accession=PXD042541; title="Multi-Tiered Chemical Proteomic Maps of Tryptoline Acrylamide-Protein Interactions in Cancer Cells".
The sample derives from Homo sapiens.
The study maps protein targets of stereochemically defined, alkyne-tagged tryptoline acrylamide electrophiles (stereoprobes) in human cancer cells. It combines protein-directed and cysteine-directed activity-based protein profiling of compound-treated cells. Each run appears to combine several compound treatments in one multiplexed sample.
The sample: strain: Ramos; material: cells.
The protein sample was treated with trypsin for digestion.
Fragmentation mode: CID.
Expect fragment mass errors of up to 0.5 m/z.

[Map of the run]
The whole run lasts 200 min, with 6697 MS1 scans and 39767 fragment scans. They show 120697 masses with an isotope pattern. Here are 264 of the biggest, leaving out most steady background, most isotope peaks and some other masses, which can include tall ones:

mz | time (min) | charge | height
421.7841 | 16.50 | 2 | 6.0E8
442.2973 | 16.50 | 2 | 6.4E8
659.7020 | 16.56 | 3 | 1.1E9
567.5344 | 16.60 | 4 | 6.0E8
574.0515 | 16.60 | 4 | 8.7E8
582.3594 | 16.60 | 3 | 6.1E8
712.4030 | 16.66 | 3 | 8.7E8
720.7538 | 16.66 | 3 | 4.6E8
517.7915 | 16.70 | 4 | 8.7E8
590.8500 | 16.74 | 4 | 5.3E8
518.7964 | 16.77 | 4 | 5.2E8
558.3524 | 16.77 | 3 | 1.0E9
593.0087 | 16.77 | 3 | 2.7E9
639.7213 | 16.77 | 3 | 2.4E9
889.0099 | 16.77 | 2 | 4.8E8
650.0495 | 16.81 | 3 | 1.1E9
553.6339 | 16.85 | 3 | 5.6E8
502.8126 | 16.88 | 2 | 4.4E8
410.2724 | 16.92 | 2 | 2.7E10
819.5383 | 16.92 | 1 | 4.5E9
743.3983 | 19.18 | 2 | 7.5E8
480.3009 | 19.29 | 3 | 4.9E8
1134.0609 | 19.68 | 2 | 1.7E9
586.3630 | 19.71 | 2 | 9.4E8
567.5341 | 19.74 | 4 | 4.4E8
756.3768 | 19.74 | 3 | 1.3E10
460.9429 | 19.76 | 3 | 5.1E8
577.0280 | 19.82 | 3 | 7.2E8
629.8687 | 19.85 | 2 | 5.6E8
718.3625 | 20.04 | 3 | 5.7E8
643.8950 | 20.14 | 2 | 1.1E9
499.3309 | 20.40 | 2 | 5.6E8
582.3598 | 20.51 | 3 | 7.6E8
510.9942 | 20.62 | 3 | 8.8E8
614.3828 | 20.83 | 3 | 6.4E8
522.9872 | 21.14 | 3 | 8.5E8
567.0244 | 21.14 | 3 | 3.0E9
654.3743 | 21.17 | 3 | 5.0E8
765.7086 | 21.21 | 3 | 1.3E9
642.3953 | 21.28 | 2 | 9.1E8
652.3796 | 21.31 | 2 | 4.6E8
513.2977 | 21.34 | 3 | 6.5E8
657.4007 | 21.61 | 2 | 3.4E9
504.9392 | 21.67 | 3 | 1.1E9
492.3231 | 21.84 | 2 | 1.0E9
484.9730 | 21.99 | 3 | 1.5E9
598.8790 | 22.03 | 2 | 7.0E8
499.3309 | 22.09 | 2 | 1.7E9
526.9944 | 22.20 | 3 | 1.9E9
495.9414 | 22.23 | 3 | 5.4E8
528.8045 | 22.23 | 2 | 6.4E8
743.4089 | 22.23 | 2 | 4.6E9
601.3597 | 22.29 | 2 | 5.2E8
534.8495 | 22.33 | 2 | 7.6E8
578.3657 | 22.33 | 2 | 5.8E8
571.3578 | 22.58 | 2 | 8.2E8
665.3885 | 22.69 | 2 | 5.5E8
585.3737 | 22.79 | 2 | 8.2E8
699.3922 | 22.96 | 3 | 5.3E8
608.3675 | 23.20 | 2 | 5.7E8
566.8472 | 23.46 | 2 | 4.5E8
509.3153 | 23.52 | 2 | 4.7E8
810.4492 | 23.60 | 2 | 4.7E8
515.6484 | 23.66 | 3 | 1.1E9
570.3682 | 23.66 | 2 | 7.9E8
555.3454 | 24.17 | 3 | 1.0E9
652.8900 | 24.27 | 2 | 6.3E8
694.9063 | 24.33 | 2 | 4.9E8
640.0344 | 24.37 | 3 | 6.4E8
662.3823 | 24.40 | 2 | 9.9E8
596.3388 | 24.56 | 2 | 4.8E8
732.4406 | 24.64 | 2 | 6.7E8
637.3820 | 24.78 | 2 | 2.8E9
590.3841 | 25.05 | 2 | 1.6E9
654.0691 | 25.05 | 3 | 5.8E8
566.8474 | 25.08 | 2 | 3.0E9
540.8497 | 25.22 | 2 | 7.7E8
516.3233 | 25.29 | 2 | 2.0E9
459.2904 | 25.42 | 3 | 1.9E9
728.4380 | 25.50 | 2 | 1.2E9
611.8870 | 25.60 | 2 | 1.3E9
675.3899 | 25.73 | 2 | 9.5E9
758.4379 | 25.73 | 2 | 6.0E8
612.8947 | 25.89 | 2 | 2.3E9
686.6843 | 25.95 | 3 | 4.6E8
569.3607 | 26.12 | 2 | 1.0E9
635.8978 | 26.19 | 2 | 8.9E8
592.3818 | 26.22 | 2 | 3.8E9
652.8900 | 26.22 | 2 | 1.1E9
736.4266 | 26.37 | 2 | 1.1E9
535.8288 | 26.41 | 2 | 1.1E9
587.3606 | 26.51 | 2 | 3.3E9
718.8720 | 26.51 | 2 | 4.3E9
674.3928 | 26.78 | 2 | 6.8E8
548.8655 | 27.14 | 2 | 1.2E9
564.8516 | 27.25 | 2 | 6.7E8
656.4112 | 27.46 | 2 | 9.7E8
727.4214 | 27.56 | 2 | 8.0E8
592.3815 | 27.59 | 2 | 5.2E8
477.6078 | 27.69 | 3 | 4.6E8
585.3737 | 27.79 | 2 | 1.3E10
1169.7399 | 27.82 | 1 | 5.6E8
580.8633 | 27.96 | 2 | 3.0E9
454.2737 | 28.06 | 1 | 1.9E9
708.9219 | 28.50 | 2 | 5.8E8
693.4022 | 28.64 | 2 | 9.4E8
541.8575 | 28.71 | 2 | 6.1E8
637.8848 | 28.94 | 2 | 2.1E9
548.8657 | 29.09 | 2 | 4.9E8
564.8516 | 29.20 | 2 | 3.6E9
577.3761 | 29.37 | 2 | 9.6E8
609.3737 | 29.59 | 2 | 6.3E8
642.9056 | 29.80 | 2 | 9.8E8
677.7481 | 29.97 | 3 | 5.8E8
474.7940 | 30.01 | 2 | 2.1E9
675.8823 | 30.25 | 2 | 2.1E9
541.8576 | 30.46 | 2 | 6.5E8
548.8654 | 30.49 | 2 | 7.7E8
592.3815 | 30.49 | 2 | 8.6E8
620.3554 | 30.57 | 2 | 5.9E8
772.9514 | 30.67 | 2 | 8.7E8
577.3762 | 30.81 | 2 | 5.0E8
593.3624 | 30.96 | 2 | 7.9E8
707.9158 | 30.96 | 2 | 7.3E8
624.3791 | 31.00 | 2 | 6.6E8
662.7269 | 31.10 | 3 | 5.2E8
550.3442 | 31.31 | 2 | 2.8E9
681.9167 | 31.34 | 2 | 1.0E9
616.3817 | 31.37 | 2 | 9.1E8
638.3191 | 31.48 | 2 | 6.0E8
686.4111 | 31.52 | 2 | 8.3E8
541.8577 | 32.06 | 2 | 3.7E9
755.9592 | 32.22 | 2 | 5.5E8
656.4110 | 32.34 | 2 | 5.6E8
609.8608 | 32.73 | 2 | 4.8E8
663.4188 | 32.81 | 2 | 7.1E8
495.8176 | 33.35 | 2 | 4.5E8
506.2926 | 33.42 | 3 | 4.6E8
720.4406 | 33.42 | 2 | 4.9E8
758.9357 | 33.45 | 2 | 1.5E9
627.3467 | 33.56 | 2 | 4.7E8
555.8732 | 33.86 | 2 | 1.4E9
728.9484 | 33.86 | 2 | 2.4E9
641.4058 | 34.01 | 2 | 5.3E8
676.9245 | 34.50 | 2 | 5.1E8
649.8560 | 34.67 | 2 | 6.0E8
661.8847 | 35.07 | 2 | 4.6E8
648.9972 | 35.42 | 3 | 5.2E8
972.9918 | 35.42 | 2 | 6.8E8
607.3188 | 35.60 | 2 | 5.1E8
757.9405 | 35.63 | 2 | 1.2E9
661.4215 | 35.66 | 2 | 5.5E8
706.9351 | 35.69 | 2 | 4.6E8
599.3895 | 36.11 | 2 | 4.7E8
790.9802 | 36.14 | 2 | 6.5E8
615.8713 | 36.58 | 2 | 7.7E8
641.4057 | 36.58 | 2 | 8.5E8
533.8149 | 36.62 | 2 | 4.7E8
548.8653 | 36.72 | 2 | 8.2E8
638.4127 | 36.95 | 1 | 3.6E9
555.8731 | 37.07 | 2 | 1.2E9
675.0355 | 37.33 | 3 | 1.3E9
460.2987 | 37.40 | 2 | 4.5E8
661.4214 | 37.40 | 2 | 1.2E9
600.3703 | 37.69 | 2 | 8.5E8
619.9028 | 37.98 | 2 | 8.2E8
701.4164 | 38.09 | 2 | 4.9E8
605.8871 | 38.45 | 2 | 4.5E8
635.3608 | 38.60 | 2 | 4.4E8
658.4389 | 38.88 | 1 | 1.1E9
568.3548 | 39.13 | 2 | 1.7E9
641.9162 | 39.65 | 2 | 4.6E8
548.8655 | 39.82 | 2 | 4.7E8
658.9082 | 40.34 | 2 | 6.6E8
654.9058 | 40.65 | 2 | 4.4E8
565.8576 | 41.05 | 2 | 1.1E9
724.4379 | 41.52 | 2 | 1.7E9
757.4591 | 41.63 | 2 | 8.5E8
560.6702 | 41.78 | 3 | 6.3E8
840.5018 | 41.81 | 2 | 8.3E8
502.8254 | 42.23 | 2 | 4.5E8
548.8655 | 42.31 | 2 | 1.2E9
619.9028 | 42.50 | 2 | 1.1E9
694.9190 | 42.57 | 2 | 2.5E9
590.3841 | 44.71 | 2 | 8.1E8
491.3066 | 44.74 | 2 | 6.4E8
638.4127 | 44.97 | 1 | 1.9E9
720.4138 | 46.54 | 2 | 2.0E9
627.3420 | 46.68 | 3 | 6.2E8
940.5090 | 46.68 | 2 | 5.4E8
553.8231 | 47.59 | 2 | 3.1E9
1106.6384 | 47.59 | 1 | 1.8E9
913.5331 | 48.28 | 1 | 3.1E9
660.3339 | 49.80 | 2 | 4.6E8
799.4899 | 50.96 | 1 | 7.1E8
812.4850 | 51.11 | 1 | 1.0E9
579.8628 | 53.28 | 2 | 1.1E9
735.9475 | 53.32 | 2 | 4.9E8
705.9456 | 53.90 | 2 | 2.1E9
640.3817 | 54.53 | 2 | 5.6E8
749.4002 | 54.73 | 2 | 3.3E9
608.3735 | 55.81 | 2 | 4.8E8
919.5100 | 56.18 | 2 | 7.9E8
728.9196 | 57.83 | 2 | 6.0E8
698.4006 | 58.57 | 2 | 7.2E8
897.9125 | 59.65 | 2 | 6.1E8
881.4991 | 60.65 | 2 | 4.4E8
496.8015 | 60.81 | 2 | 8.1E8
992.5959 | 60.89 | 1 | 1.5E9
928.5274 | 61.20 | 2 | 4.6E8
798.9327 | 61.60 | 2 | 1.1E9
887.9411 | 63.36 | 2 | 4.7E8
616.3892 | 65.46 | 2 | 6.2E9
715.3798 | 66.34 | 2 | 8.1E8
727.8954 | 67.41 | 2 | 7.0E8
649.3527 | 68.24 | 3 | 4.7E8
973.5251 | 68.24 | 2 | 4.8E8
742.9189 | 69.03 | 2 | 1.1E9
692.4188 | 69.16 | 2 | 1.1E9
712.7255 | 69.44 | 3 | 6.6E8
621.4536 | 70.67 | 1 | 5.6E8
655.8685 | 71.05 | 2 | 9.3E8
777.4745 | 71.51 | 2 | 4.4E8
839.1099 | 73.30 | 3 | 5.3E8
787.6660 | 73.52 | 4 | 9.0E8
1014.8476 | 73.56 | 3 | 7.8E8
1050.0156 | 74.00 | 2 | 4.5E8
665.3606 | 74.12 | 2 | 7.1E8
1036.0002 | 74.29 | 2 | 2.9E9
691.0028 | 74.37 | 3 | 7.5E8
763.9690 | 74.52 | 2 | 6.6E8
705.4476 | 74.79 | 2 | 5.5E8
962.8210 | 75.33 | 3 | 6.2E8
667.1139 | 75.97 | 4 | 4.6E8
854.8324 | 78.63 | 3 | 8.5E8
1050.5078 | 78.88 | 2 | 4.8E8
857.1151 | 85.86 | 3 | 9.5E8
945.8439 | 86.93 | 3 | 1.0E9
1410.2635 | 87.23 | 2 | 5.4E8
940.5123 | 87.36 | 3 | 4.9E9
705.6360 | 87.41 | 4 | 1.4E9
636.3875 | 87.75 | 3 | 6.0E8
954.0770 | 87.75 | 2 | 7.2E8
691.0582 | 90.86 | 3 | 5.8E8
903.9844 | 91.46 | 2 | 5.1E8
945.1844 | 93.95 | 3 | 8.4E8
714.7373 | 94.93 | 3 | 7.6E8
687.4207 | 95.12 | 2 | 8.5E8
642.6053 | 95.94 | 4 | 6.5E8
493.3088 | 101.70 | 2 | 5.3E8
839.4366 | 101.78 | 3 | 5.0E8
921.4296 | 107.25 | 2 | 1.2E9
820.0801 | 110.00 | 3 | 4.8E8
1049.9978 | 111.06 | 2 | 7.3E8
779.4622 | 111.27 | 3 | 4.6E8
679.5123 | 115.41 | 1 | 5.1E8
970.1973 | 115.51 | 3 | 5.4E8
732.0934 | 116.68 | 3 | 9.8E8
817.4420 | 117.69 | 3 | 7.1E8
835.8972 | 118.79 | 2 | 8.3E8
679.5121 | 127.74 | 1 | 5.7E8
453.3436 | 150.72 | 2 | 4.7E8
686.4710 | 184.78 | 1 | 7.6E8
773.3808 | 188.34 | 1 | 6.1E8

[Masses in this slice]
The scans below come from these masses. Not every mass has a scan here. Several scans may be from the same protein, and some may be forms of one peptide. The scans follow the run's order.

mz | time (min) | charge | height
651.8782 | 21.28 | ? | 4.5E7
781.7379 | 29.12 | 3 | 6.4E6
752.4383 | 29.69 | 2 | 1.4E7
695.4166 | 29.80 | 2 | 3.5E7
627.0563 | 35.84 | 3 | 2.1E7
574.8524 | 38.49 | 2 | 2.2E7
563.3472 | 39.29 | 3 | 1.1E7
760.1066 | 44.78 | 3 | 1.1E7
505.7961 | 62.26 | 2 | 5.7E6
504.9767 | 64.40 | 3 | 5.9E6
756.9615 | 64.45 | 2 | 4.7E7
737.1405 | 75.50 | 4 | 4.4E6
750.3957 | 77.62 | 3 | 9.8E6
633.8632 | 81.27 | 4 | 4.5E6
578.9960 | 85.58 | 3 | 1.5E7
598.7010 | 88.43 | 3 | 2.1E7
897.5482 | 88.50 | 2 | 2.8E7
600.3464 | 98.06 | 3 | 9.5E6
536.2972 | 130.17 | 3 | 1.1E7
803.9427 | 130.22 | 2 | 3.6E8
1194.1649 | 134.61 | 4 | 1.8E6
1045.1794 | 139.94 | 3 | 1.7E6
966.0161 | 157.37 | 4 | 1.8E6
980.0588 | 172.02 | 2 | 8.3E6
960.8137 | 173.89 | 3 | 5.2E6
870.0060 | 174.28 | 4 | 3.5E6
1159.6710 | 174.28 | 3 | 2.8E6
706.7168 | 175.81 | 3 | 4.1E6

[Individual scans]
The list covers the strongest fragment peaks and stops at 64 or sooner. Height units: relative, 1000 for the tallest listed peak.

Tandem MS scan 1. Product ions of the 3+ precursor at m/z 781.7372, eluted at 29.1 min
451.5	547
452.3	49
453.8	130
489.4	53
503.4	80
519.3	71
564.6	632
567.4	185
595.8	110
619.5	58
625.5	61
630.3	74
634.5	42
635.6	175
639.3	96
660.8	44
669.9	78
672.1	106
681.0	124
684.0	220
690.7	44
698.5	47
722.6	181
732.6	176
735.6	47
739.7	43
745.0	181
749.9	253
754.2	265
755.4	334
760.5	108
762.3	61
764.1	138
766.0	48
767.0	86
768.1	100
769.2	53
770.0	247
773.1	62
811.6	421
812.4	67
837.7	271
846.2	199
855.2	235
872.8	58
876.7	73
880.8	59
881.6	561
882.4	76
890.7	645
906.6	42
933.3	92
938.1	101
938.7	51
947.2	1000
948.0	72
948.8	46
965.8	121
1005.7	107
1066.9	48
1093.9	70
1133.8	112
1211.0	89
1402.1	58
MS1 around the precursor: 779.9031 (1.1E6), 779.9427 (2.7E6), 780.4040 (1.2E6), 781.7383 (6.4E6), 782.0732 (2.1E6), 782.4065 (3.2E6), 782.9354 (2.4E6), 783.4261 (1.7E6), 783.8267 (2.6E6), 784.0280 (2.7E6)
Interpretation: [TMTpro]-SHMMDVQGSTQDSAIK[TMTpro]
Probability correct: 99%
Fragment assignments: 451.5 is y1 +K[TMTpro], 564.6 is y2 +I, 635.6 is y3 +A, 722.6 is y4 +S, 837.7 is y5 +D, 965.8 is y6 +Q, 906.6 is b5, 453.8 is b5^2+, 1005.7 is b6 +V, 503.4 is b6^2+, 1133.8 is b7 +Q, 567.4 is b7^2+, 595.8 is b8^2+ +G, 639.3 is b9^2+ +S, 754.2 is b11^2+ +TQ, 811.6 is b12^2+ +D, 855.2 is b13^2+ +S, 890.7 is b14^2+ +A, 947.2 is b15^2+ +I, 768.1 is y12-H2O^2+, 681.0 is b10-H2O^2+, 745.0 is b11-H2O^2+, 846.2 is b13-H2O^2+, 881.6 is b14-H2O^2+, 938.1 is b15-H2O^2+, 452.3 is y1 iso1

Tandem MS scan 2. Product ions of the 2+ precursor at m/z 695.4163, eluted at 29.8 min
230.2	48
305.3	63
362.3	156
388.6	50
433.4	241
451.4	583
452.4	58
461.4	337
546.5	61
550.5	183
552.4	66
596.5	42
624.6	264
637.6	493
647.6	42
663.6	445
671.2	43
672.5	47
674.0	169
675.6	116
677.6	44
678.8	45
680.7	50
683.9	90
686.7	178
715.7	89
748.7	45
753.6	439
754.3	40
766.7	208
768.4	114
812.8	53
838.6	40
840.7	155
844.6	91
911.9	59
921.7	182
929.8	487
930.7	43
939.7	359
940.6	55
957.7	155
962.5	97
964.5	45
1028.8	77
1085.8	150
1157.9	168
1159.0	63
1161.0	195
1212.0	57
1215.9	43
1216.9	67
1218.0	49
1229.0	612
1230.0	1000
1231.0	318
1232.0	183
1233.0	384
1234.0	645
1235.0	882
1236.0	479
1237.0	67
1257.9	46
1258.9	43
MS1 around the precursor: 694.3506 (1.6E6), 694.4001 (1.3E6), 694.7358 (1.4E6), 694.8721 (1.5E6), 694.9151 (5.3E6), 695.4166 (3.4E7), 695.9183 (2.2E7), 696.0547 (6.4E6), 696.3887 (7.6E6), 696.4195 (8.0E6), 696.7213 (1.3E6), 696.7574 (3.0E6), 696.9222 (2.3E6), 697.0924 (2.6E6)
Interpretation: [TMTpro]-GVYESVK[TMTpro]
Probability correct: 99%
Fragment assignments: 451.4 is y1 +K[TMTpro], 550.5 is y2 +V, 637.6 is y3 +S, 766.7 is y4 +E, 929.8 is y5 +Y, 1028.8 is y6 +V, 362.3 is b1 +[TMTpro]-G, 461.4 is b2 +V, 624.6 is b3 +Y, 753.6 is b4 +E, 840.7 is b5 +S, 939.7 is b6 +V, 748.7 is y4-H2O, 921.7 is b6-H2O, 596.5 is a3, 433.4 is a2 or y1-H2O, 686.7 is p-H2O^2+, 452.4 is y1 iso1, 930.7 is y5 iso1, 940.6 is b6 iso1

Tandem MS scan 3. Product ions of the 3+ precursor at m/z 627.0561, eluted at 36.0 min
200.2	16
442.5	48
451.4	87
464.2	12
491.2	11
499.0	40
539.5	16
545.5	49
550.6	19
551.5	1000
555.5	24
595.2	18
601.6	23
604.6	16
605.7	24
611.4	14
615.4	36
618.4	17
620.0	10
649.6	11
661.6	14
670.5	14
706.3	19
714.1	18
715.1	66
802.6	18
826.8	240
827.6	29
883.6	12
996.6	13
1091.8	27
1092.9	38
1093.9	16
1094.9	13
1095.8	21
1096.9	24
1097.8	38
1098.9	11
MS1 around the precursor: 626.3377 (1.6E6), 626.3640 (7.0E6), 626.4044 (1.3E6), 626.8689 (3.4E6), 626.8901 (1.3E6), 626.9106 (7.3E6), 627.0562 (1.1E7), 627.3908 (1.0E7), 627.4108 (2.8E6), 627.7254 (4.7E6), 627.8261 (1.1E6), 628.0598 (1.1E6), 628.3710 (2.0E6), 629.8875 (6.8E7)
Interpretation: NIPQSTEILK[TMTpro]K[TMTpro]
Probability correct: 99%
Fragment assignments: 451.4 is y1 +K[TMTpro], 555.5 is y4^2+ +ILK[TMTpro], 826.8 is y9^2+, 551.5 is y9^3+, 715.1 is b10^2+, 1091.8 is y4-H2O, 1092.9 is y4-NH3, 1093.9 is y4-NH3 iso1

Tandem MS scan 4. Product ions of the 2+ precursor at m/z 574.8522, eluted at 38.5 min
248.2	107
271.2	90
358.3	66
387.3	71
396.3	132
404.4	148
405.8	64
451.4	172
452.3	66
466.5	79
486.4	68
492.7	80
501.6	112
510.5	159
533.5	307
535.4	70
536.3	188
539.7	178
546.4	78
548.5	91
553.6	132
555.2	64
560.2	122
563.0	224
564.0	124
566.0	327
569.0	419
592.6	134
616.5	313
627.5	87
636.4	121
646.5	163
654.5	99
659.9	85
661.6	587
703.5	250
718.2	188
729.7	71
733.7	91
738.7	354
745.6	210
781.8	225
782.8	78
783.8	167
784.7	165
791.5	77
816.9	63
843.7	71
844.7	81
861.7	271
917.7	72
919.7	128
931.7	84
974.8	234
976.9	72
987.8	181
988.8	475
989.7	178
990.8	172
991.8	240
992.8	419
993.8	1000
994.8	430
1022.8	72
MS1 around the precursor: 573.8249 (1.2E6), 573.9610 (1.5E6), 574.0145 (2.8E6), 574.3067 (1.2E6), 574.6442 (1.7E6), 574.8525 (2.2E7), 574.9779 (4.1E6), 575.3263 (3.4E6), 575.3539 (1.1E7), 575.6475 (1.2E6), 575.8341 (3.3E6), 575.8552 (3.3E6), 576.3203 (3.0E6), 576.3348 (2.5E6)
Interpretation: [TMTpro]-VELSQLR
Probability correct: 80%
Fragment assignments: 616.5 is y5, 745.6 is y6 +E, 404.4 is b1 +[TMTpro]-V, 533.5 is b2 +E, 646.5 is b3 +L, 733.7 is b4 +S, 861.7 is b5 +Q, 974.8 is b6 +L, 486.4 is y4-NH3, 843.7 is b5-H2O, 844.7 is b5-NH3, 566.0 is p-H2O^2+

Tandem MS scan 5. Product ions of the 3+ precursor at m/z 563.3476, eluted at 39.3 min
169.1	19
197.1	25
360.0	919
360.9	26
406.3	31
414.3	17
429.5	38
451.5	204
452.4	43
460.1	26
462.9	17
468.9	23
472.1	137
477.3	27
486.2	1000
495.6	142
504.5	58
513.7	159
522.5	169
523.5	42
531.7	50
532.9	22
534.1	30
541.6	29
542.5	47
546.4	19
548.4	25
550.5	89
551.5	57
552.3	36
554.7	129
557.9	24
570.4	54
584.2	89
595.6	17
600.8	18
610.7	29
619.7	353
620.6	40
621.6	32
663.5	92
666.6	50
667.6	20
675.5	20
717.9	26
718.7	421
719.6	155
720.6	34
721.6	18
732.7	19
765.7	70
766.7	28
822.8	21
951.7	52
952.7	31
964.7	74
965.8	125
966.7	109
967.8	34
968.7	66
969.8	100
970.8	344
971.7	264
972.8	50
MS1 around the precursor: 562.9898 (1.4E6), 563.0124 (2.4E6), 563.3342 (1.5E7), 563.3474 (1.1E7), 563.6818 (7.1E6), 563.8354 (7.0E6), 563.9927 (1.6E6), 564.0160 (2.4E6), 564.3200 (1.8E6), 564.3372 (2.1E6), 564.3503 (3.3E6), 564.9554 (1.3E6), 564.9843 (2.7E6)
Interpretation: DK[TMTpro]DPPIPVAK[TMTpro]
Probability correct: 99%
Fragment assignments: 451.5 is y1 +K[TMTpro], 522.5 is y2 +A, 718.7 is y4 +PV, 360.0 is y4^2+, 513.7 is y7^2+ +PPI, 548.4 is b2 +DK[TMTpro], 663.5 is b3 +D, 429.5 is b5^2+ +PP, 970.8 is b6 +I, 486.2 is b6^2+, 584.2 is b8^2+ +PV, 619.7 is b9^2+ +A, 452.4 is y1 iso1, 523.5 is y2 iso1, 719.6 is y4 iso1, 971.7 is b6 iso1

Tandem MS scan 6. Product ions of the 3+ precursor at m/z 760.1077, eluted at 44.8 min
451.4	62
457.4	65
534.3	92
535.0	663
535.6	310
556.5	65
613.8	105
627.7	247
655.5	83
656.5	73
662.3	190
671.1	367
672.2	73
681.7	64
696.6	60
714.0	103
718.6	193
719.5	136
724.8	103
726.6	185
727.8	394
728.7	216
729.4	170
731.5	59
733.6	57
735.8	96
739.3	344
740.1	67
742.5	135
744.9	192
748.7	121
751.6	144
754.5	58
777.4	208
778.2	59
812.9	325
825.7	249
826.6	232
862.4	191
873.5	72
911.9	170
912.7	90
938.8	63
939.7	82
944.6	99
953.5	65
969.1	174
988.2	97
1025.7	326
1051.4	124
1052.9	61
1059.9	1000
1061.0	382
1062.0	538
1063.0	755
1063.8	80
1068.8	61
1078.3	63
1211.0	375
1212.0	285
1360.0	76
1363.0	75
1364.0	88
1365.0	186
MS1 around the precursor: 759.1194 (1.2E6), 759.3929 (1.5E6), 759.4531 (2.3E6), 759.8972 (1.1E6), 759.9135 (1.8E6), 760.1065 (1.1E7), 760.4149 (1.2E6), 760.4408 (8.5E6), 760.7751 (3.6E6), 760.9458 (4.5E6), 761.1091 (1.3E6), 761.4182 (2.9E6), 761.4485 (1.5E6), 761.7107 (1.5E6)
Interpretation: [TMTpro]-SK[TMTpro]EDGQSIVAVVNPAR
Probability correct: 99%
Fragment assignments: 457.4 is y4, 556.5 is y5 +V, 655.5 is y6 +V, 726.6 is y7 +A, 825.7 is y8 +V, 938.8 is y9 +I, 1025.7 is y10 +S, 1211.0 is y12 +GQ, 1068.8 is b4, 535.0 is b4^2+, 627.7 is b6^2+ +GQ, 671.1 is b7^2+ +S, 777.4 is b9^2+ +IV, 812.9 is b10^2+ +A, 862.4 is b11^2+ +V, 911.9 is b12^2+ +V, 1052.9 is b15^2+ +NPA, 718.6 is b8-H2O^2+, 727.8 is b8^2+ or y14^2+, 754.5 is p-H2O^3+, 1212.0 is y12 iso1

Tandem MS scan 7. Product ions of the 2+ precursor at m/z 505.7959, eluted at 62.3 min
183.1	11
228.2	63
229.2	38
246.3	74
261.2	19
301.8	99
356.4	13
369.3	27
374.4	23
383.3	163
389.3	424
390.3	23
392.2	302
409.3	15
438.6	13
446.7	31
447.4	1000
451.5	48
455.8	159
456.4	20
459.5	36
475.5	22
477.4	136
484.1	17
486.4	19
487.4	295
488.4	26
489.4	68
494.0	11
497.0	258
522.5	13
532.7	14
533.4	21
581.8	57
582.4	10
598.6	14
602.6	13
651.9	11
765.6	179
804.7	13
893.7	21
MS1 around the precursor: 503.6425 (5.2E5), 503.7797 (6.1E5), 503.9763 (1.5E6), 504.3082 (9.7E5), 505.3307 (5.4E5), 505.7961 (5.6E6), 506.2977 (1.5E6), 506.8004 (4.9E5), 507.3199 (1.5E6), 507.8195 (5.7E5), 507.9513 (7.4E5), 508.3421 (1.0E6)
Interpretation: unknown

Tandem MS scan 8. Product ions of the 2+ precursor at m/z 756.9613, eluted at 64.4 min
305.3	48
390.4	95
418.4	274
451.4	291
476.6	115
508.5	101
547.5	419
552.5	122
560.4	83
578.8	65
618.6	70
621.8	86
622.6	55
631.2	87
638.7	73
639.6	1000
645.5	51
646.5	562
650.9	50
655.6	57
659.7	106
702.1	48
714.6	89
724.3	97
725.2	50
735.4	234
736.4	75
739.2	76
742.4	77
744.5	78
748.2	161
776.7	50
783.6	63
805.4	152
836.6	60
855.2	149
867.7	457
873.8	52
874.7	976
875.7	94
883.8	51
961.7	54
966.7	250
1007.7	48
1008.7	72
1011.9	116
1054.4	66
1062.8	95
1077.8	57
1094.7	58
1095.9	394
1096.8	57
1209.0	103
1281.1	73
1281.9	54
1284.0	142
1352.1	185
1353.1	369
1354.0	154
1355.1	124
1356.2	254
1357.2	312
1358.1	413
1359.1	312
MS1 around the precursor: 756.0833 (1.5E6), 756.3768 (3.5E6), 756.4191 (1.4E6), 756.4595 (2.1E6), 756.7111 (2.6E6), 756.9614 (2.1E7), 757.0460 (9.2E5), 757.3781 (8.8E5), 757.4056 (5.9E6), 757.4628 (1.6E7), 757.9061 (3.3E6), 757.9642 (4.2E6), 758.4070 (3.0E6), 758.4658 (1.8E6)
Interpretation: [TMTpro]-LEVLDSTK[TMTpro]
Probability correct: 99%
Fragment assignments: 451.4 is y1 +K[TMTpro], 552.5 is y2 +T, 639.6 is y3 +S, 867.7 is y5 +LD, 966.7 is y6 +V, 1095.9 is y7 +E, 418.4 is b1 +[TMTpro]-L, 547.5 is b2 +E, 646.5 is b3 +V, 874.7 is b5 +LD, 961.7 is b6 +S, 1062.8 is b7 +T, 1077.8 is y7-H2O, 390.4 is a1, 618.6 is a3, 748.2 is p-H2O^2+, 875.7 is b5 iso1, 1096.8 is y7 iso1

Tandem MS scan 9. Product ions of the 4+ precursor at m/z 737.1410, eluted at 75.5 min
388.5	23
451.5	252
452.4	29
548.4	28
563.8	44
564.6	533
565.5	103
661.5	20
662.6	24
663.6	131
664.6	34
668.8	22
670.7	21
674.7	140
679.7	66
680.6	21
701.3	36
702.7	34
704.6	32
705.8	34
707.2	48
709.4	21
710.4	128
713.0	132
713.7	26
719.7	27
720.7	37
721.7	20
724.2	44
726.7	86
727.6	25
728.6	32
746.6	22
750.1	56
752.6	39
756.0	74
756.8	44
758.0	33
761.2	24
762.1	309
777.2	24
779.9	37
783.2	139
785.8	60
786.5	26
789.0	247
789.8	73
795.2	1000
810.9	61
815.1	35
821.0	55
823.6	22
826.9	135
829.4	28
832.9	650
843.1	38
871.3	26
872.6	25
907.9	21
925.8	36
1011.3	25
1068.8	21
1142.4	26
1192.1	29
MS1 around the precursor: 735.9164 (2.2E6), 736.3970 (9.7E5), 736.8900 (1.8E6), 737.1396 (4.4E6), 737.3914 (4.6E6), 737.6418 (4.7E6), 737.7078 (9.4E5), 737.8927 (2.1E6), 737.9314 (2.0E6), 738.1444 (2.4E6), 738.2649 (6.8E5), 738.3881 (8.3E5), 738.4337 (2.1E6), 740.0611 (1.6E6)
Interpretation: SHMMDVQGSTQDSAIK[TMTpro]DFVLK[TMTpro]
Probability correct: 99%
Fragment assignments: 451.5 is y1 +K[TMTpro], 564.6 is y2 +L, 663.6 is y3 +V, 925.8 is y5 +DF, 872.6 is y10^2+, 701.3 is b6, 829.4 is b7 +Q, 795.2 is b15^2+, 674.7 is b16^3+ +K[TMTpro], 1068.8 is b17^2+ +D, 713.0 is b17^3+, 762.1 is b18^3+ +F, 832.9 is b20^3+ +VL, 789.0 is b19-H2O^3+, 826.9 is b20-H2O^3+ or b20-NH3^3+, 452.4 is y1 iso1, 565.5 is y2 iso1, 664.6 is y3 iso1

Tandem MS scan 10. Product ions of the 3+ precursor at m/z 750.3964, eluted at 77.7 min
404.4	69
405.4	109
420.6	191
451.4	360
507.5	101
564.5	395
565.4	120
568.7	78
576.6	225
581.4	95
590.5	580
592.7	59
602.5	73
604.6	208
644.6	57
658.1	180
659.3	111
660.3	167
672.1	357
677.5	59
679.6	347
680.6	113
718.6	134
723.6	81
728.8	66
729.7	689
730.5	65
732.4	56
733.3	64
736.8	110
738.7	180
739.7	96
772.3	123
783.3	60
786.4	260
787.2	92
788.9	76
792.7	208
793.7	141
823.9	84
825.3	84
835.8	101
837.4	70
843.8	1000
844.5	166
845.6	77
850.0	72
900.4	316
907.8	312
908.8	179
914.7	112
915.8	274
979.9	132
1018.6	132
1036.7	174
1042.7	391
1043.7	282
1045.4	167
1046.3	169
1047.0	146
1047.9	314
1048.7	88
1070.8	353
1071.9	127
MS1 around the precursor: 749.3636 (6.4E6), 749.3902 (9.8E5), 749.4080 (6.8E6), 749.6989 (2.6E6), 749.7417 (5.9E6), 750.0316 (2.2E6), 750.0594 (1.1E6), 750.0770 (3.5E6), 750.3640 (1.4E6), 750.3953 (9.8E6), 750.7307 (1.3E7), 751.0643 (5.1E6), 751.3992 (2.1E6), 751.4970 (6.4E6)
Interpretation: [TMTpro]-DSPFYQHYDLDLK[TMTpro]
Probability correct: 99%
Fragment assignments: 451.4 is y1 +K[TMTpro], 564.5 is y2 +L, 679.6 is y3 +D, 792.7 is y4 +L, 907.8 is y5 +D, 1070.8 is y6 +Y, 915.8 is y12^2+, 420.6 is b1 +[TMTpro]-D, 507.5 is b2 +S, 914.7 is b5 +PFY, 1042.7 is b6 +Q, 590.5 is b7^2+ +H, 672.1 is b8^2+ +Y, 729.7 is b9^2+ +D, 843.8 is b11^2+ +LD, 900.4 is b12^2+ +L, 723.6 is a4, 604.6 is y7^2+ or b3, 565.4 is y2 iso1, 680.6 is y3 iso1, 908.8 is y5 iso1, 1043.7 is b6 iso1, 1071.9 is y6 iso1

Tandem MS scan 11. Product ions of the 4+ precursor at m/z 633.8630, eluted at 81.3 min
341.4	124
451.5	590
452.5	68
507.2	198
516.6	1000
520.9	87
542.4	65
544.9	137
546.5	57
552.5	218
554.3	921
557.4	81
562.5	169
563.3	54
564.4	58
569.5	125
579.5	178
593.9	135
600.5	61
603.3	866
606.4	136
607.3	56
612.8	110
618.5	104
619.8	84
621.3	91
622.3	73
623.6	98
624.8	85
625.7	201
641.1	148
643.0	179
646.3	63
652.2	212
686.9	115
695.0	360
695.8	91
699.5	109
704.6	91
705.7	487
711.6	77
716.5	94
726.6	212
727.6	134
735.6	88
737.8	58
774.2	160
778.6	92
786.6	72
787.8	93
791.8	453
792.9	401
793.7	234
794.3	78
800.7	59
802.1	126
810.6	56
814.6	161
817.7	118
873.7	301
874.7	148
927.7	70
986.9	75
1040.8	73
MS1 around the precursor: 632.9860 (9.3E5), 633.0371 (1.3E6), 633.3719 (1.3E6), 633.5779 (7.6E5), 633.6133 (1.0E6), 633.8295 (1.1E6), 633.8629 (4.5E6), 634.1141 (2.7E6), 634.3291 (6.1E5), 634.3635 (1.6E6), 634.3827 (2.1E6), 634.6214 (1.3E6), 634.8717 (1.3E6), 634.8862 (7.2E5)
Interpretation: [TMTpro]-DADEIK[TMTpro]EHLFFQK[TMTpro]
Probability correct: 99%
Fragment assignments: 451.5 is y1 +K[TMTpro], 579.5 is y2 +Q, 726.6 is y3 +F, 873.7 is y4 +F, 606.4 is b3 +[TMTpro]-DAD, 735.6 is b4 +E, 641.1 is b6^2+ +IK[TMTpro], 705.7 is b7^2+ +E, 774.2 is b8^2+ +H, 516.6 is b8^3+, 554.3 is b9^3+ +L, 603.3 is b10^3+ +F, 695.0 is b12^3+ +FQ, 452.5 is y1 iso1, 607.3 is b3 iso1, 874.7 is y4 iso1

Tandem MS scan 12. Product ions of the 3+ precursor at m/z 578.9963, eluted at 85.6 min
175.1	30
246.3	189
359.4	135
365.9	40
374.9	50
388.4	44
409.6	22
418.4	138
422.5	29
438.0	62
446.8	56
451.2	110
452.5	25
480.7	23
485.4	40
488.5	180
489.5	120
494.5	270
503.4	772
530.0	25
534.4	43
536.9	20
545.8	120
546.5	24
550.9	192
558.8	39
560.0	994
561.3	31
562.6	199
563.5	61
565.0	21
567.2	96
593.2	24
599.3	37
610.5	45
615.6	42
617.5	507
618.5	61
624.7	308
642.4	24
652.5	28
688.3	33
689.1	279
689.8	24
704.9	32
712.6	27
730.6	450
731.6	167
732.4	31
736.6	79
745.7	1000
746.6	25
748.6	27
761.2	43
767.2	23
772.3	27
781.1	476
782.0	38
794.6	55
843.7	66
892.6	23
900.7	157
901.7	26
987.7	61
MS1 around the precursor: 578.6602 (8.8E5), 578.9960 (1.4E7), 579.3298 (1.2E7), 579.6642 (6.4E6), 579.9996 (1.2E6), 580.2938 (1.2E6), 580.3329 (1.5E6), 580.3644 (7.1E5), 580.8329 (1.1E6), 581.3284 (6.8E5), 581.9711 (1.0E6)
Interpretation: K[TMTpro]EWSGLLEELAR
Probability correct: 65%
Alternative assignments: [TMTpro]-KEWSGLLEELAR (prob. 35%)
The peaks do not settle the modification site.
Fragment assignments for the first candidate: 246.3 is y2 +AR, 359.4 is y3 +L, 488.5 is y4 +E, 617.5 is y5 +E, 730.6 is y6 +L, 843.7 is y7 +L, 422.5 is y7^2+, 900.7 is y8 +G, 451.2 is y8^2+, 562.6 is b2 +K[TMTpro]E, 748.6 is b3 +W, 374.9 is b3^2+, 418.4 is b4^2+ +S, 892.6 is b5 +G, 503.4 is b6^2+ +L, 560.0 is b7^2+ +L, 624.7 is b8^2+ +E, 689.1 is b9^2+ +E, 745.7 is b10^2+ +L, 781.1 is b11^2+ +A, 550.9 is b7-H2O^2+, 494.5 is y9^2+ or b6-H2O^2+, 563.5 is b2 iso1, 618.5 is y5 iso1, 731.6 is y6 iso1, 901.7 is y8 iso1

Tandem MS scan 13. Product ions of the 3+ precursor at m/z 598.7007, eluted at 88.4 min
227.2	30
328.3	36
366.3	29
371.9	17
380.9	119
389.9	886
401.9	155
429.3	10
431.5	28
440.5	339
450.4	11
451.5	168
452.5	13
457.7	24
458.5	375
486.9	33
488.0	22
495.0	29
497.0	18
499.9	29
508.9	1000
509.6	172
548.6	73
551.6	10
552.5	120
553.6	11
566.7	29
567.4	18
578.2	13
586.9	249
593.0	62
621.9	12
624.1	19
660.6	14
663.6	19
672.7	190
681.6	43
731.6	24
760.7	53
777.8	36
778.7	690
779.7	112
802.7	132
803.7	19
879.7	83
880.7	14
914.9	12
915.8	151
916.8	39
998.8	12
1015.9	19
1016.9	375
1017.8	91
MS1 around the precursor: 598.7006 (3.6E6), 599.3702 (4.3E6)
Interpretation: [TMTpro]-LLEAAITPETK[TMTpro]
Probability correct: 99%
Fragment assignments: 451.5 is y1 +K[TMTpro], 552.5 is y2 +T, 681.6 is y3 +E, 778.7 is y4 +P, 389.9 is y4^2+, 879.7 is y5 +T, 440.5 is y5^2+, 660.6 is b3 +[TMTpro]-LLE, 731.6 is b4 +A, 802.7 is b5 +A, 401.9 is b5^2+, 915.8 is b6 +I, 458.5 is b6^2+, 1016.9 is b7 +T, 508.9 is b7^2+, 672.7 is b10^2+ +PET, 760.7 is y4-H2O, 431.5 is y5-H2O^2+, 548.6 is b8-H2O^2+, 593.0 is p-H2O^3+, 452.5 is y1 iso1, 553.6 is y2 iso1, 779.7 is y4 iso1, 803.7 is b5 iso1, 880.7 is y5 iso1, 916.8 is b6 iso1, 1017.8 is b7 iso1

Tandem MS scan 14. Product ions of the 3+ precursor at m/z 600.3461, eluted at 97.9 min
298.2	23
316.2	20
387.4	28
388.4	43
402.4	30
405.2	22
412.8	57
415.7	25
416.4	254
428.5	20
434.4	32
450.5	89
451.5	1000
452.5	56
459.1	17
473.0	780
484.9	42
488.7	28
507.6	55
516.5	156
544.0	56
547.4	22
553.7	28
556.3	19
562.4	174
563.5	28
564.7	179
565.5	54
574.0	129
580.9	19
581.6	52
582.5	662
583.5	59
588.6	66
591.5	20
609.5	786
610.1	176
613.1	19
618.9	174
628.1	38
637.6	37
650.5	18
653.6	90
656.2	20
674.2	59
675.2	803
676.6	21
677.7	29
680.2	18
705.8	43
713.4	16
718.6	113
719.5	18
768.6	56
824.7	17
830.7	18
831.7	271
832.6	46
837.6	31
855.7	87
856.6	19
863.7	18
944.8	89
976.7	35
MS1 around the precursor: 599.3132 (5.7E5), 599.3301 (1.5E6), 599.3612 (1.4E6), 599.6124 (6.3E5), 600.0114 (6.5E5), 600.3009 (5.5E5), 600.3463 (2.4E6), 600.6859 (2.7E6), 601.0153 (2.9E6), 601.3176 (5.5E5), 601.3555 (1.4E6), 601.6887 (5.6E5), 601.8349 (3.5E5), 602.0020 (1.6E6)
Interpretation: [TMTpro]-EIGNIISDAMK[TMTpro]
Probability correct: 99%
Fragment assignments: 451.5 is y1 +K[TMTpro], 582.5 is y2 +M, 653.6 is y3 +A, 768.6 is y4 +D, 855.7 is y5 +S, 428.5 is y5^2+, 484.9 is y6^2+ +I, 547.4 is b2 +[TMTpro]-EI, 718.6 is b4 +GN, 831.7 is b5 +I, 416.4 is b5^2+, 944.8 is b6 +I, 473.0 is b6^2+, 516.5 is b7^2+ +S, 574.0 is b8^2+ +D, 609.5 is b9^2+ +A, 675.2 is b10^2+ +M, 837.6 is y5-H2O, 452.5 is y1 iso1, 583.5 is y2 iso1, 719.5 is b4 iso1, 832.6 is b5 iso1, 856.6 is y5 iso1

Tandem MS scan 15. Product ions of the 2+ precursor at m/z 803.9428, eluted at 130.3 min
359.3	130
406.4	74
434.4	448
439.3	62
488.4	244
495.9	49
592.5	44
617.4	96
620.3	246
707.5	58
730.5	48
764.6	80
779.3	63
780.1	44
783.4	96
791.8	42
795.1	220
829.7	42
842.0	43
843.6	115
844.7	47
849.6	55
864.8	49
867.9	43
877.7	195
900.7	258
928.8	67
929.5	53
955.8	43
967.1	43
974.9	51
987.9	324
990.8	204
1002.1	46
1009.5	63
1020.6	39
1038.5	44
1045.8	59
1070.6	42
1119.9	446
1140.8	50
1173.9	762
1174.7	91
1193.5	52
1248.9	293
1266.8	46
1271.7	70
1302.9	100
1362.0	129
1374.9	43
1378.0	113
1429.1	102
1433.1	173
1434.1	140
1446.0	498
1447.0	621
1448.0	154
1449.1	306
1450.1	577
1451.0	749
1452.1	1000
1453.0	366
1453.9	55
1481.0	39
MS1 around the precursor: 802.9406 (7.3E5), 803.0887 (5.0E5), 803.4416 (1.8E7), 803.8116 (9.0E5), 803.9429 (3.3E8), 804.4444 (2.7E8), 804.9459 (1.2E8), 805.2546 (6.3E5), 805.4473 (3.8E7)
Interpretation: [TMTpro]-EWSGLLEELAR
Probability correct: 99%
Fragment assignments: 359.3 is y3 +LAR, 488.4 is y4 +E, 617.4 is y5 +E, 730.5 is y6 +L, 843.6 is y7 +L, 900.7 is y8 +G, 987.9 is y9 +S, 1173.9 is y10 +W, 434.4 is b1 +[TMTpro]-E, 620.3 is b2 +W, 707.5 is b3 +S, 764.6 is b4 +G, 877.7 is b5 +L, 990.8 is b6 +L, 1119.9 is b7 +E, 1248.9 is b8 +E, 1362.0 is b9 +L, 1433.1 is b10 +A, 406.4 is a1, 592.5 is a2, 849.6 is a5, 795.1 is p-H2O^2+, 844.7 is y7 iso1, 1174.7 is y10 iso1, 1434.1 is b10 iso1

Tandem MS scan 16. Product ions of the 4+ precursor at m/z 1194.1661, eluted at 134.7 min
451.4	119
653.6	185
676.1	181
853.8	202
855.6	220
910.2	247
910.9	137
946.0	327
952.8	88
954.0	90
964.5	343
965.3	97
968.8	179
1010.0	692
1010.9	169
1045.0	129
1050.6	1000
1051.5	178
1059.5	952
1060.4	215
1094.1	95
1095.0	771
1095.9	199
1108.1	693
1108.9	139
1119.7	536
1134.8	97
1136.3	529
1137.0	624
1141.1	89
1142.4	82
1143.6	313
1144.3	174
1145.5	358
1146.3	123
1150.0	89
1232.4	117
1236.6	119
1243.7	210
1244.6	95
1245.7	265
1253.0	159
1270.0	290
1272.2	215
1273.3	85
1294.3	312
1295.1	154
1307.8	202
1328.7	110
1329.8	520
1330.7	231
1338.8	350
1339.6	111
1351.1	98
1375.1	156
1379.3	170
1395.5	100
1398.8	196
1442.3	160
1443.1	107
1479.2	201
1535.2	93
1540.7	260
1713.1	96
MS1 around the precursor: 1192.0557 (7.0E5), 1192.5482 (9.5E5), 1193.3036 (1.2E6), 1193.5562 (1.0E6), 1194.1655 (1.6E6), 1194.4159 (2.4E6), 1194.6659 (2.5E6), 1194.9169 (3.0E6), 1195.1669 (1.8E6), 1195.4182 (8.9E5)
Interpretation: [TMTpro]-Q[Deamidated]SK[TMTpro]PVTTPEEIAQVATISANGDK[TMTpro]EIGNIISDAMK[TMTpro]
Probability correct: 30%
Alternative assignments: [TMTpro]-QSK[TMTpro]PVTTPEEIAQ[Deamidated]VATISANGDK[TMTpro]EIGNIISDAMK[TMTpro] (prob. 20%)
The peaks do not settle the modification site.
Fragment assignments for the first candidate: 451.4 is y1 +K[TMTpro], 653.6 is y3 +AM, 855.6 is y5 +SD, 968.8 is y6 +I, 1328.7 is y20^2+, 1442.3 is y22^2+ +QV, 1050.6 is b4, 910.9 is b11^2+, 946.0 is b12^2+ +A, 1010.0 is b13^2+ +Q, 1059.5 is b14^2+ +V, 1095.0 is b15^2+ +A, 1145.5 is b16^2+ +T, 1245.7 is b18^2+ +IS, 1094.1 is b23^3+, 1137.0 is b24^3+ +E, 1272.2 is b19-H2O^2+, 1051.5 is b4 iso1

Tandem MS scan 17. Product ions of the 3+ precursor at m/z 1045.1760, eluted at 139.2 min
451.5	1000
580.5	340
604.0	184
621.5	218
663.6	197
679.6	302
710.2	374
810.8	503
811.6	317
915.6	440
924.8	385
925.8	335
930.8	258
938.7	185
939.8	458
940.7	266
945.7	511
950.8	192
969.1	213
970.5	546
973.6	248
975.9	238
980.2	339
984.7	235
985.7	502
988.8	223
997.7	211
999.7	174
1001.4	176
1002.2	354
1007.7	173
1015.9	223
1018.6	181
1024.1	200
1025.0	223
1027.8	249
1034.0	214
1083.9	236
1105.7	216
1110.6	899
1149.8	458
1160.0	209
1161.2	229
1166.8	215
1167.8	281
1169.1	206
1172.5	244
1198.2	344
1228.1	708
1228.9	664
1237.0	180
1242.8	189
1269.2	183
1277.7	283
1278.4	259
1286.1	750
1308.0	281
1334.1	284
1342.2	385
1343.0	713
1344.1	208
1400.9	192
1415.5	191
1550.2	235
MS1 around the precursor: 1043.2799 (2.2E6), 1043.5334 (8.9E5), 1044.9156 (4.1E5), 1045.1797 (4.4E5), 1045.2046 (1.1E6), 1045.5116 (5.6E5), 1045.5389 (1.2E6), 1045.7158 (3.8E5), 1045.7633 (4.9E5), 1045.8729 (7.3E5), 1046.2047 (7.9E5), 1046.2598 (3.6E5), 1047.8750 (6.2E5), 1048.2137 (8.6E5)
Interpretation: [TMTpro]-IMQSSSEVGYDAM[Oxidation]AGDFVN[Deamidated]MVEK[TMTpro]
Probability correct: 50%
Alternative assignments: [TMTpro]-IMQ[Deamidated]SSSEVGYDAM[Oxidation]AGDFVNMVEK[TMTpro] (prob. 15%); [TMTpro]-IM[Oxidation]Q[Deamidated]SSSEVGYDAMAGDFVNMVEK[TMTpro] (prob. 10%)
The peaks do not settle the modification site.
Fragment assignments for the first candidate: 451.5 is y1 +K[TMTpro], 580.5 is y2 +E, 679.6 is y3 +V, 984.7 is y15^2+, 938.7 is b6, 1166.8 is b8 +EV, 924.8 is b15^2+, 1228.1 is b20^2+, 1277.7 is b21^2+ +V, 1342.2 is b22^2+ +E, 1007.7 is y6-NH3, 915.6 is b15-H2O^2+

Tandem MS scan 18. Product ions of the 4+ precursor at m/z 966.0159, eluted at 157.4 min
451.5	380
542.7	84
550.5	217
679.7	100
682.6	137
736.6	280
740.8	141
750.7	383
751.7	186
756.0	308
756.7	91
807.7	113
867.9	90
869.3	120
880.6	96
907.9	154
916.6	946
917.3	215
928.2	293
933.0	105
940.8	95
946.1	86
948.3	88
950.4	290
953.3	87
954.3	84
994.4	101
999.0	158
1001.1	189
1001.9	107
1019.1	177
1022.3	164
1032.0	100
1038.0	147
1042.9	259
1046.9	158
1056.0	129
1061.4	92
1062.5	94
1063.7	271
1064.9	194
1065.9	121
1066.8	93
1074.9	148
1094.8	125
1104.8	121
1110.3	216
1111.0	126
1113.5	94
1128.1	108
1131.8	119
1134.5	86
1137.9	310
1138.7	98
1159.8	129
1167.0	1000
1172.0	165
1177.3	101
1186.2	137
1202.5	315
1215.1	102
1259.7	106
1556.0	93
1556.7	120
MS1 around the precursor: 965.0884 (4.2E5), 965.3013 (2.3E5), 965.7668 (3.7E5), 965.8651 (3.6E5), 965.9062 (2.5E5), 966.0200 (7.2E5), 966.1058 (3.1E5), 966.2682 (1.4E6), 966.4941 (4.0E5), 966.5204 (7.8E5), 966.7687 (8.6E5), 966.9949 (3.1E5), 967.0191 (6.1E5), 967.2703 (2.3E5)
Interpretation: [TMTpro]-VLEVAK[TMTpro]DFPEYTFAIADEEDYAGEVK[TMTpro]
Probability correct: 99%
Fragment assignments: 451.5 is y1 +K[TMTpro], 550.5 is y2 +V, 736.6 is y4 +GE, 807.7 is y5 +A, 682.6 is b7^2+, 756.0 is b8^2+ +F, 869.3 is b10^2+ +PE, 1001.1 is b12^2+ +YT, 1074.9 is b13^2+ +F, 1110.3 is b14^2+ +A, 1167.0 is b15^2+ +I, 1202.5 is b16^2+ +A, 1259.7 is b17^2+ +D

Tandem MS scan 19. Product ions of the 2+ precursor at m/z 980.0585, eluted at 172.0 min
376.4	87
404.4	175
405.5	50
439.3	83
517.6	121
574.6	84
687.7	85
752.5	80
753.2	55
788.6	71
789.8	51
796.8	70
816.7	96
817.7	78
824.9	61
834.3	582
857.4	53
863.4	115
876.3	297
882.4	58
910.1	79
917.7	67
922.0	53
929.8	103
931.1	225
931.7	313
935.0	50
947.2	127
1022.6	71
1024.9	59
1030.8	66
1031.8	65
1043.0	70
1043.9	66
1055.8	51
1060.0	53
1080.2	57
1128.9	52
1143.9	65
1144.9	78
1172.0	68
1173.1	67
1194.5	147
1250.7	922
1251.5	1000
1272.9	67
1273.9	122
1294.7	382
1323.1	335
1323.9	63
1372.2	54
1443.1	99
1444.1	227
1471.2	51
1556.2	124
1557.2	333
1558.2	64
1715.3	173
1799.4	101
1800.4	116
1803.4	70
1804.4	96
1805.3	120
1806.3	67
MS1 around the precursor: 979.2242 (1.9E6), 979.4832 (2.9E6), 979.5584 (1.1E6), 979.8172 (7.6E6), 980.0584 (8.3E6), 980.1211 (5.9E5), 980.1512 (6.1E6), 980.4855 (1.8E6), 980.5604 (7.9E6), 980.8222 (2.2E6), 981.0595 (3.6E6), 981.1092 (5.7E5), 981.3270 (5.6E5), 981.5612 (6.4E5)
Interpretation: [TMTpro]-VLGIELLEQAVEDAR
Probability correct: 90%
Fragment assignments: 788.6 is y7, 917.7 is y8 +E, 1030.8 is y9 +L, 1272.9 is y11 +EL, 1443.1 is y13 +GI, 1556.2 is y14 +L, 404.4 is b1 +[TMTpro]-V, 517.6 is b2 +L, 574.6 is b3 +G, 687.7 is b4 +I, 816.7 is b5 +E, 929.8 is b6 +L, 1043.0 is b7 +L, 1172.0 is b8 +E, 1024.9 is b7-H2O, 376.4 is a1, 405.5 is b1 iso1

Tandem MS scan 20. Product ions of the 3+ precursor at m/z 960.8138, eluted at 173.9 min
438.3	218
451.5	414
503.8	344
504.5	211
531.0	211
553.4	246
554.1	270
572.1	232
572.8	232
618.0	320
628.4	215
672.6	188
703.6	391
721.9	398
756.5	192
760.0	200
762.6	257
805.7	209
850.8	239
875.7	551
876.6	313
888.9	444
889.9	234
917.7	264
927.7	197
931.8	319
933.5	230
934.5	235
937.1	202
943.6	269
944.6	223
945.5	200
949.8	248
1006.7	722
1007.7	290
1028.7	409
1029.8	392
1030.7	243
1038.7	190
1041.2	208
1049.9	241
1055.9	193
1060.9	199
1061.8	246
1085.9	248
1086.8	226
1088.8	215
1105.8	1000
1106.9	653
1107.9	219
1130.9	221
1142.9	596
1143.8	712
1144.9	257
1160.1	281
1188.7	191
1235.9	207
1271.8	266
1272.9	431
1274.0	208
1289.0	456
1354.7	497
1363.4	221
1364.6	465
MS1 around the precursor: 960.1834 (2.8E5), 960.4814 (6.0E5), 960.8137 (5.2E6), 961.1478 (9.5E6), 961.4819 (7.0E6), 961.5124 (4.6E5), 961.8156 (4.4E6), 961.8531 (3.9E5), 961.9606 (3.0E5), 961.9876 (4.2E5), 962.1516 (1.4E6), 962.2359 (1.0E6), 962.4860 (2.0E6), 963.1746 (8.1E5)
Interpretation: [TMTpro]-DVENIMVEEFVEGGPLDLFMHR
Probability correct: 99%
Fragment assignments: 703.6 is y5, 931.8 is y7 +LD, 1028.7 is y8 +P, 1142.9 is y10 +GG, 572.1 is y10^2+, 1271.8 is y11 +E, 888.9 is y15^2+, 762.6 is b4, 875.7 is b5 +I, 1006.7 is b6 +M, 1105.8 is b7 +V, 805.7 is b11^2+, 876.6 is b5 iso1, 1007.7 is b6 iso1, 1106.9 is b7 iso1

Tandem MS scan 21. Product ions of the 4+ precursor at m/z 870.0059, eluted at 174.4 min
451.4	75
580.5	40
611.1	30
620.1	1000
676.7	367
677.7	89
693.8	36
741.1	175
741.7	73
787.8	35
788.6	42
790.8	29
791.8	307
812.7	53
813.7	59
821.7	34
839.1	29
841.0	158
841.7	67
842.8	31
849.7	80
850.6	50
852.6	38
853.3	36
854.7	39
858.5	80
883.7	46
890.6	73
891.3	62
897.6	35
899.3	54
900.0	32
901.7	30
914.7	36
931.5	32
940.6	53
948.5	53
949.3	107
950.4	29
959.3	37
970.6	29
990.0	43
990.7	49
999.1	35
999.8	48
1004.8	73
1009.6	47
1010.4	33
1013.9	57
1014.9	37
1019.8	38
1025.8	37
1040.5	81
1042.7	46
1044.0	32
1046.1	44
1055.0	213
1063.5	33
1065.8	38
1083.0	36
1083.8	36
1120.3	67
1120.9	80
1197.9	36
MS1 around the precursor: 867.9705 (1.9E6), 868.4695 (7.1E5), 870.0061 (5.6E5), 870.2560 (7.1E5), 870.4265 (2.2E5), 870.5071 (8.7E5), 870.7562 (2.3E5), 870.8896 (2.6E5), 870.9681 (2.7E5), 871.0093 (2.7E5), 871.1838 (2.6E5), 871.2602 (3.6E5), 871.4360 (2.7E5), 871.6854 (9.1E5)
Interpretation: TALLDAAGVASLLTTAEVVVTEIPK[TMTpro]EEK[TMTpro]
Probability correct: 99%
Fragment assignments: 451.4 is y1 +K[TMTpro], 580.5 is y2 +E, 620.1 is y5^2+ +PK[TMTpro]E, 676.7 is y6^2+ +I, 741.1 is y7^2+ +E, 791.8 is y8^2+ +T, 1040.5 is y13^2+, 970.6 is b11, 849.7 is b18^2+, 1055.0 is b22-H2O^2+ or b22-NH3^2+

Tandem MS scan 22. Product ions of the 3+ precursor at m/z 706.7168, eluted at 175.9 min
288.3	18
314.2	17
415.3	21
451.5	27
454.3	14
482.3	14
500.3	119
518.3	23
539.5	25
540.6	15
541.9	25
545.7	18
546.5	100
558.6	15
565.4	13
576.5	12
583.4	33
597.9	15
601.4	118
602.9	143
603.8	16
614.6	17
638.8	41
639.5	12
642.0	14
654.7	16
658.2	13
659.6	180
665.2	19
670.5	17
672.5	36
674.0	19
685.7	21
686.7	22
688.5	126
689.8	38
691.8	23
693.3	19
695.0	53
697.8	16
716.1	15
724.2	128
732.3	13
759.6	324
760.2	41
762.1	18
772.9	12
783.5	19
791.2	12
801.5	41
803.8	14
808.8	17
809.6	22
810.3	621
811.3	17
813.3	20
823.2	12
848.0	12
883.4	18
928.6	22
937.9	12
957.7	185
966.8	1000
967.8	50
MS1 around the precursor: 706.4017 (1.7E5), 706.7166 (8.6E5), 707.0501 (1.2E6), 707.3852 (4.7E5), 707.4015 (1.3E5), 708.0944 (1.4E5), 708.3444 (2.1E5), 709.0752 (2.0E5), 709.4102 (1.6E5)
Interpretation: [TMTpro]-M[Oxidation]GVEAVIALLEATPDTPA
Probability correct: 90%
Fragment assignments: 500.3 is y5, 601.4 is y6 +T, 672.5 is y7 +A, 801.5 is y8 +E, 546.5 is b8^2+, 602.9 is b9^2+ +L, 659.6 is b10^2+ +L, 724.2 is b11^2+ +E, 759.6 is b12^2+ +A, 810.3 is b13^2+ +T, 966.8 is b16^2+ +PDT, 583.4 is y6-H2O, 957.7 is b16-H2O^2+

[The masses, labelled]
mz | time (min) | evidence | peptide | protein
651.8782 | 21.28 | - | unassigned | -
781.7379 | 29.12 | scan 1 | [TMTpro]-SHMMDVQGSTQDSAIK[TMTpro] | PDIA4
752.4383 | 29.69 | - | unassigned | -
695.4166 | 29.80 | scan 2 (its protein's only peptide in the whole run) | [TMTpro]-GVYESVK[TMTpro] | RHBDF2 (rests on one peptide)
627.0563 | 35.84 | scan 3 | NIPQSTEILK[TMTpro]K[TMTpro] | PSMG1
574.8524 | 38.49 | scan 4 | [TMTpro]-VELSQLR (uncertain) | UQCRFS1 (or a close relative), if the peptide is right
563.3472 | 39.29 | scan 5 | DK[TMTpro]DPPIPVAK[TMTpro] | PDIA4
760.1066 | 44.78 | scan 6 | [TMTpro]-SK[TMTpro]EDGQSIVAVVNPAR | TRMT2B
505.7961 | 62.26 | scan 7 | unassigned | -
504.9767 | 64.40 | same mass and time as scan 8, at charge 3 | [TMTpro]-LEVLDSTK[TMTpro] | UQCRFS1 (or a close relative)
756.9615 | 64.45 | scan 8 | [TMTpro]-LEVLDSTK[TMTpro] | UQCRFS1 (or a close relative)
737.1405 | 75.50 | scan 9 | SHMMDVQGSTQDSAIK[TMTpro]DFVLK[TMTpro] | PDIA4
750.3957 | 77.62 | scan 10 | [TMTpro]-DSPFYQHYDLDLK[TMTpro] | RPS6KA5
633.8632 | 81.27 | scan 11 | [TMTpro]-DADEIK[TMTpro]EHLFFQK[TMTpro] | RPS6KA5
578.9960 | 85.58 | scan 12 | K[TMTpro]EWSGLLEELAR (site uncertain) | PFKP
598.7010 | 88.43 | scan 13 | [TMTpro]-LLEAAITPETK[TMTpro] | CTH
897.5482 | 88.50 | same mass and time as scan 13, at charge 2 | [TMTpro]-LLEAAITPETK[TMTpro] | CTH
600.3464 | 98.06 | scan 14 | [TMTpro]-EIGNIISDAMK[TMTpro] | HSPD1
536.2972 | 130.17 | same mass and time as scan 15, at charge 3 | [TMTpro]-EWSGLLEELAR | PFKP
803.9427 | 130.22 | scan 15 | [TMTpro]-EWSGLLEELAR | PFKP
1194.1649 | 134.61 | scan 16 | [TMTpro]-Q[Deamidated]SK[TMTpro]PVTTPEEIAQVATISANGDK[TMTpro]EIGNIISDAMK[TMTpro] (only a guess) | HSPD1, if the peptide is right
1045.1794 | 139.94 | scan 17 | [TMTpro]-IMQSSSEVGYDAM[Oxidation]AGDFVN[Deamidated]MVEK[TMTpro] (uncertain) | HSPD1, if the peptide is right
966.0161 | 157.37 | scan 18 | [TMTpro]-VLEVAK[TMTpro]DFPEYTFAIADEEDYAGEVK[TMTpro] | PDIA4
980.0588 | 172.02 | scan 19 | [TMTpro]-VLGIELLEQAVEDAR | TRMT2B
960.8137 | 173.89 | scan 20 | [TMTpro]-DVENIMVEEFVEGGPLDLFMHR | JAK1
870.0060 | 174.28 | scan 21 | TALLDAAGVASLLTTAEVVVTEIPK[TMTpro]EEK[TMTpro] | HSPD1
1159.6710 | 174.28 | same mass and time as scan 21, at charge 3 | TALLDAAGVASLLTTAEVVVTEIPK[TMTpro]EEK[TMTpro] | HSPD1
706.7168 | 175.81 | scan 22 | [TMTpro]-M[Oxidation]GVEAVIALLEATPDTPA | PFKP

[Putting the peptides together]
- Scans 1, 5, 9 and 18: 4 peptides of Protein disulfide-isomerase A4 (PDIA4, P13667). These scans cover residues 110-119, 371-391 and 438-463 of its 645 residues.
- Scans 6 and 19: 2 peptides of tRNA (uracil-5-)-methyltransferase homolog B (TRMT2B, Q96GJ1). These scans cover residues 369-383 and 411-426 of its 504 residues.
- Scans 10 and 11: 2 peptides of Ribosomal protein S6 kinase alpha-5 (RPS6KA5, O75582). These scans cover residues 308-320 and 416-428 of its 802 residues.
- Scans 12, 15 and 22: 3 peptides of ATP-dependent 6-phosphofructokinase, platelet type (PFKP, Q01813). These scans cover residues 139-150 and 325-342 of its 784 residues.
- Scans 14 and 21: 2 peptides of 60 kDa heat shock protein, mitochondrial (HSPD1, P10809). These scans cover residues 181-191 and 527-554 of its 573 residues. Scans 16 and 17 may belong here too.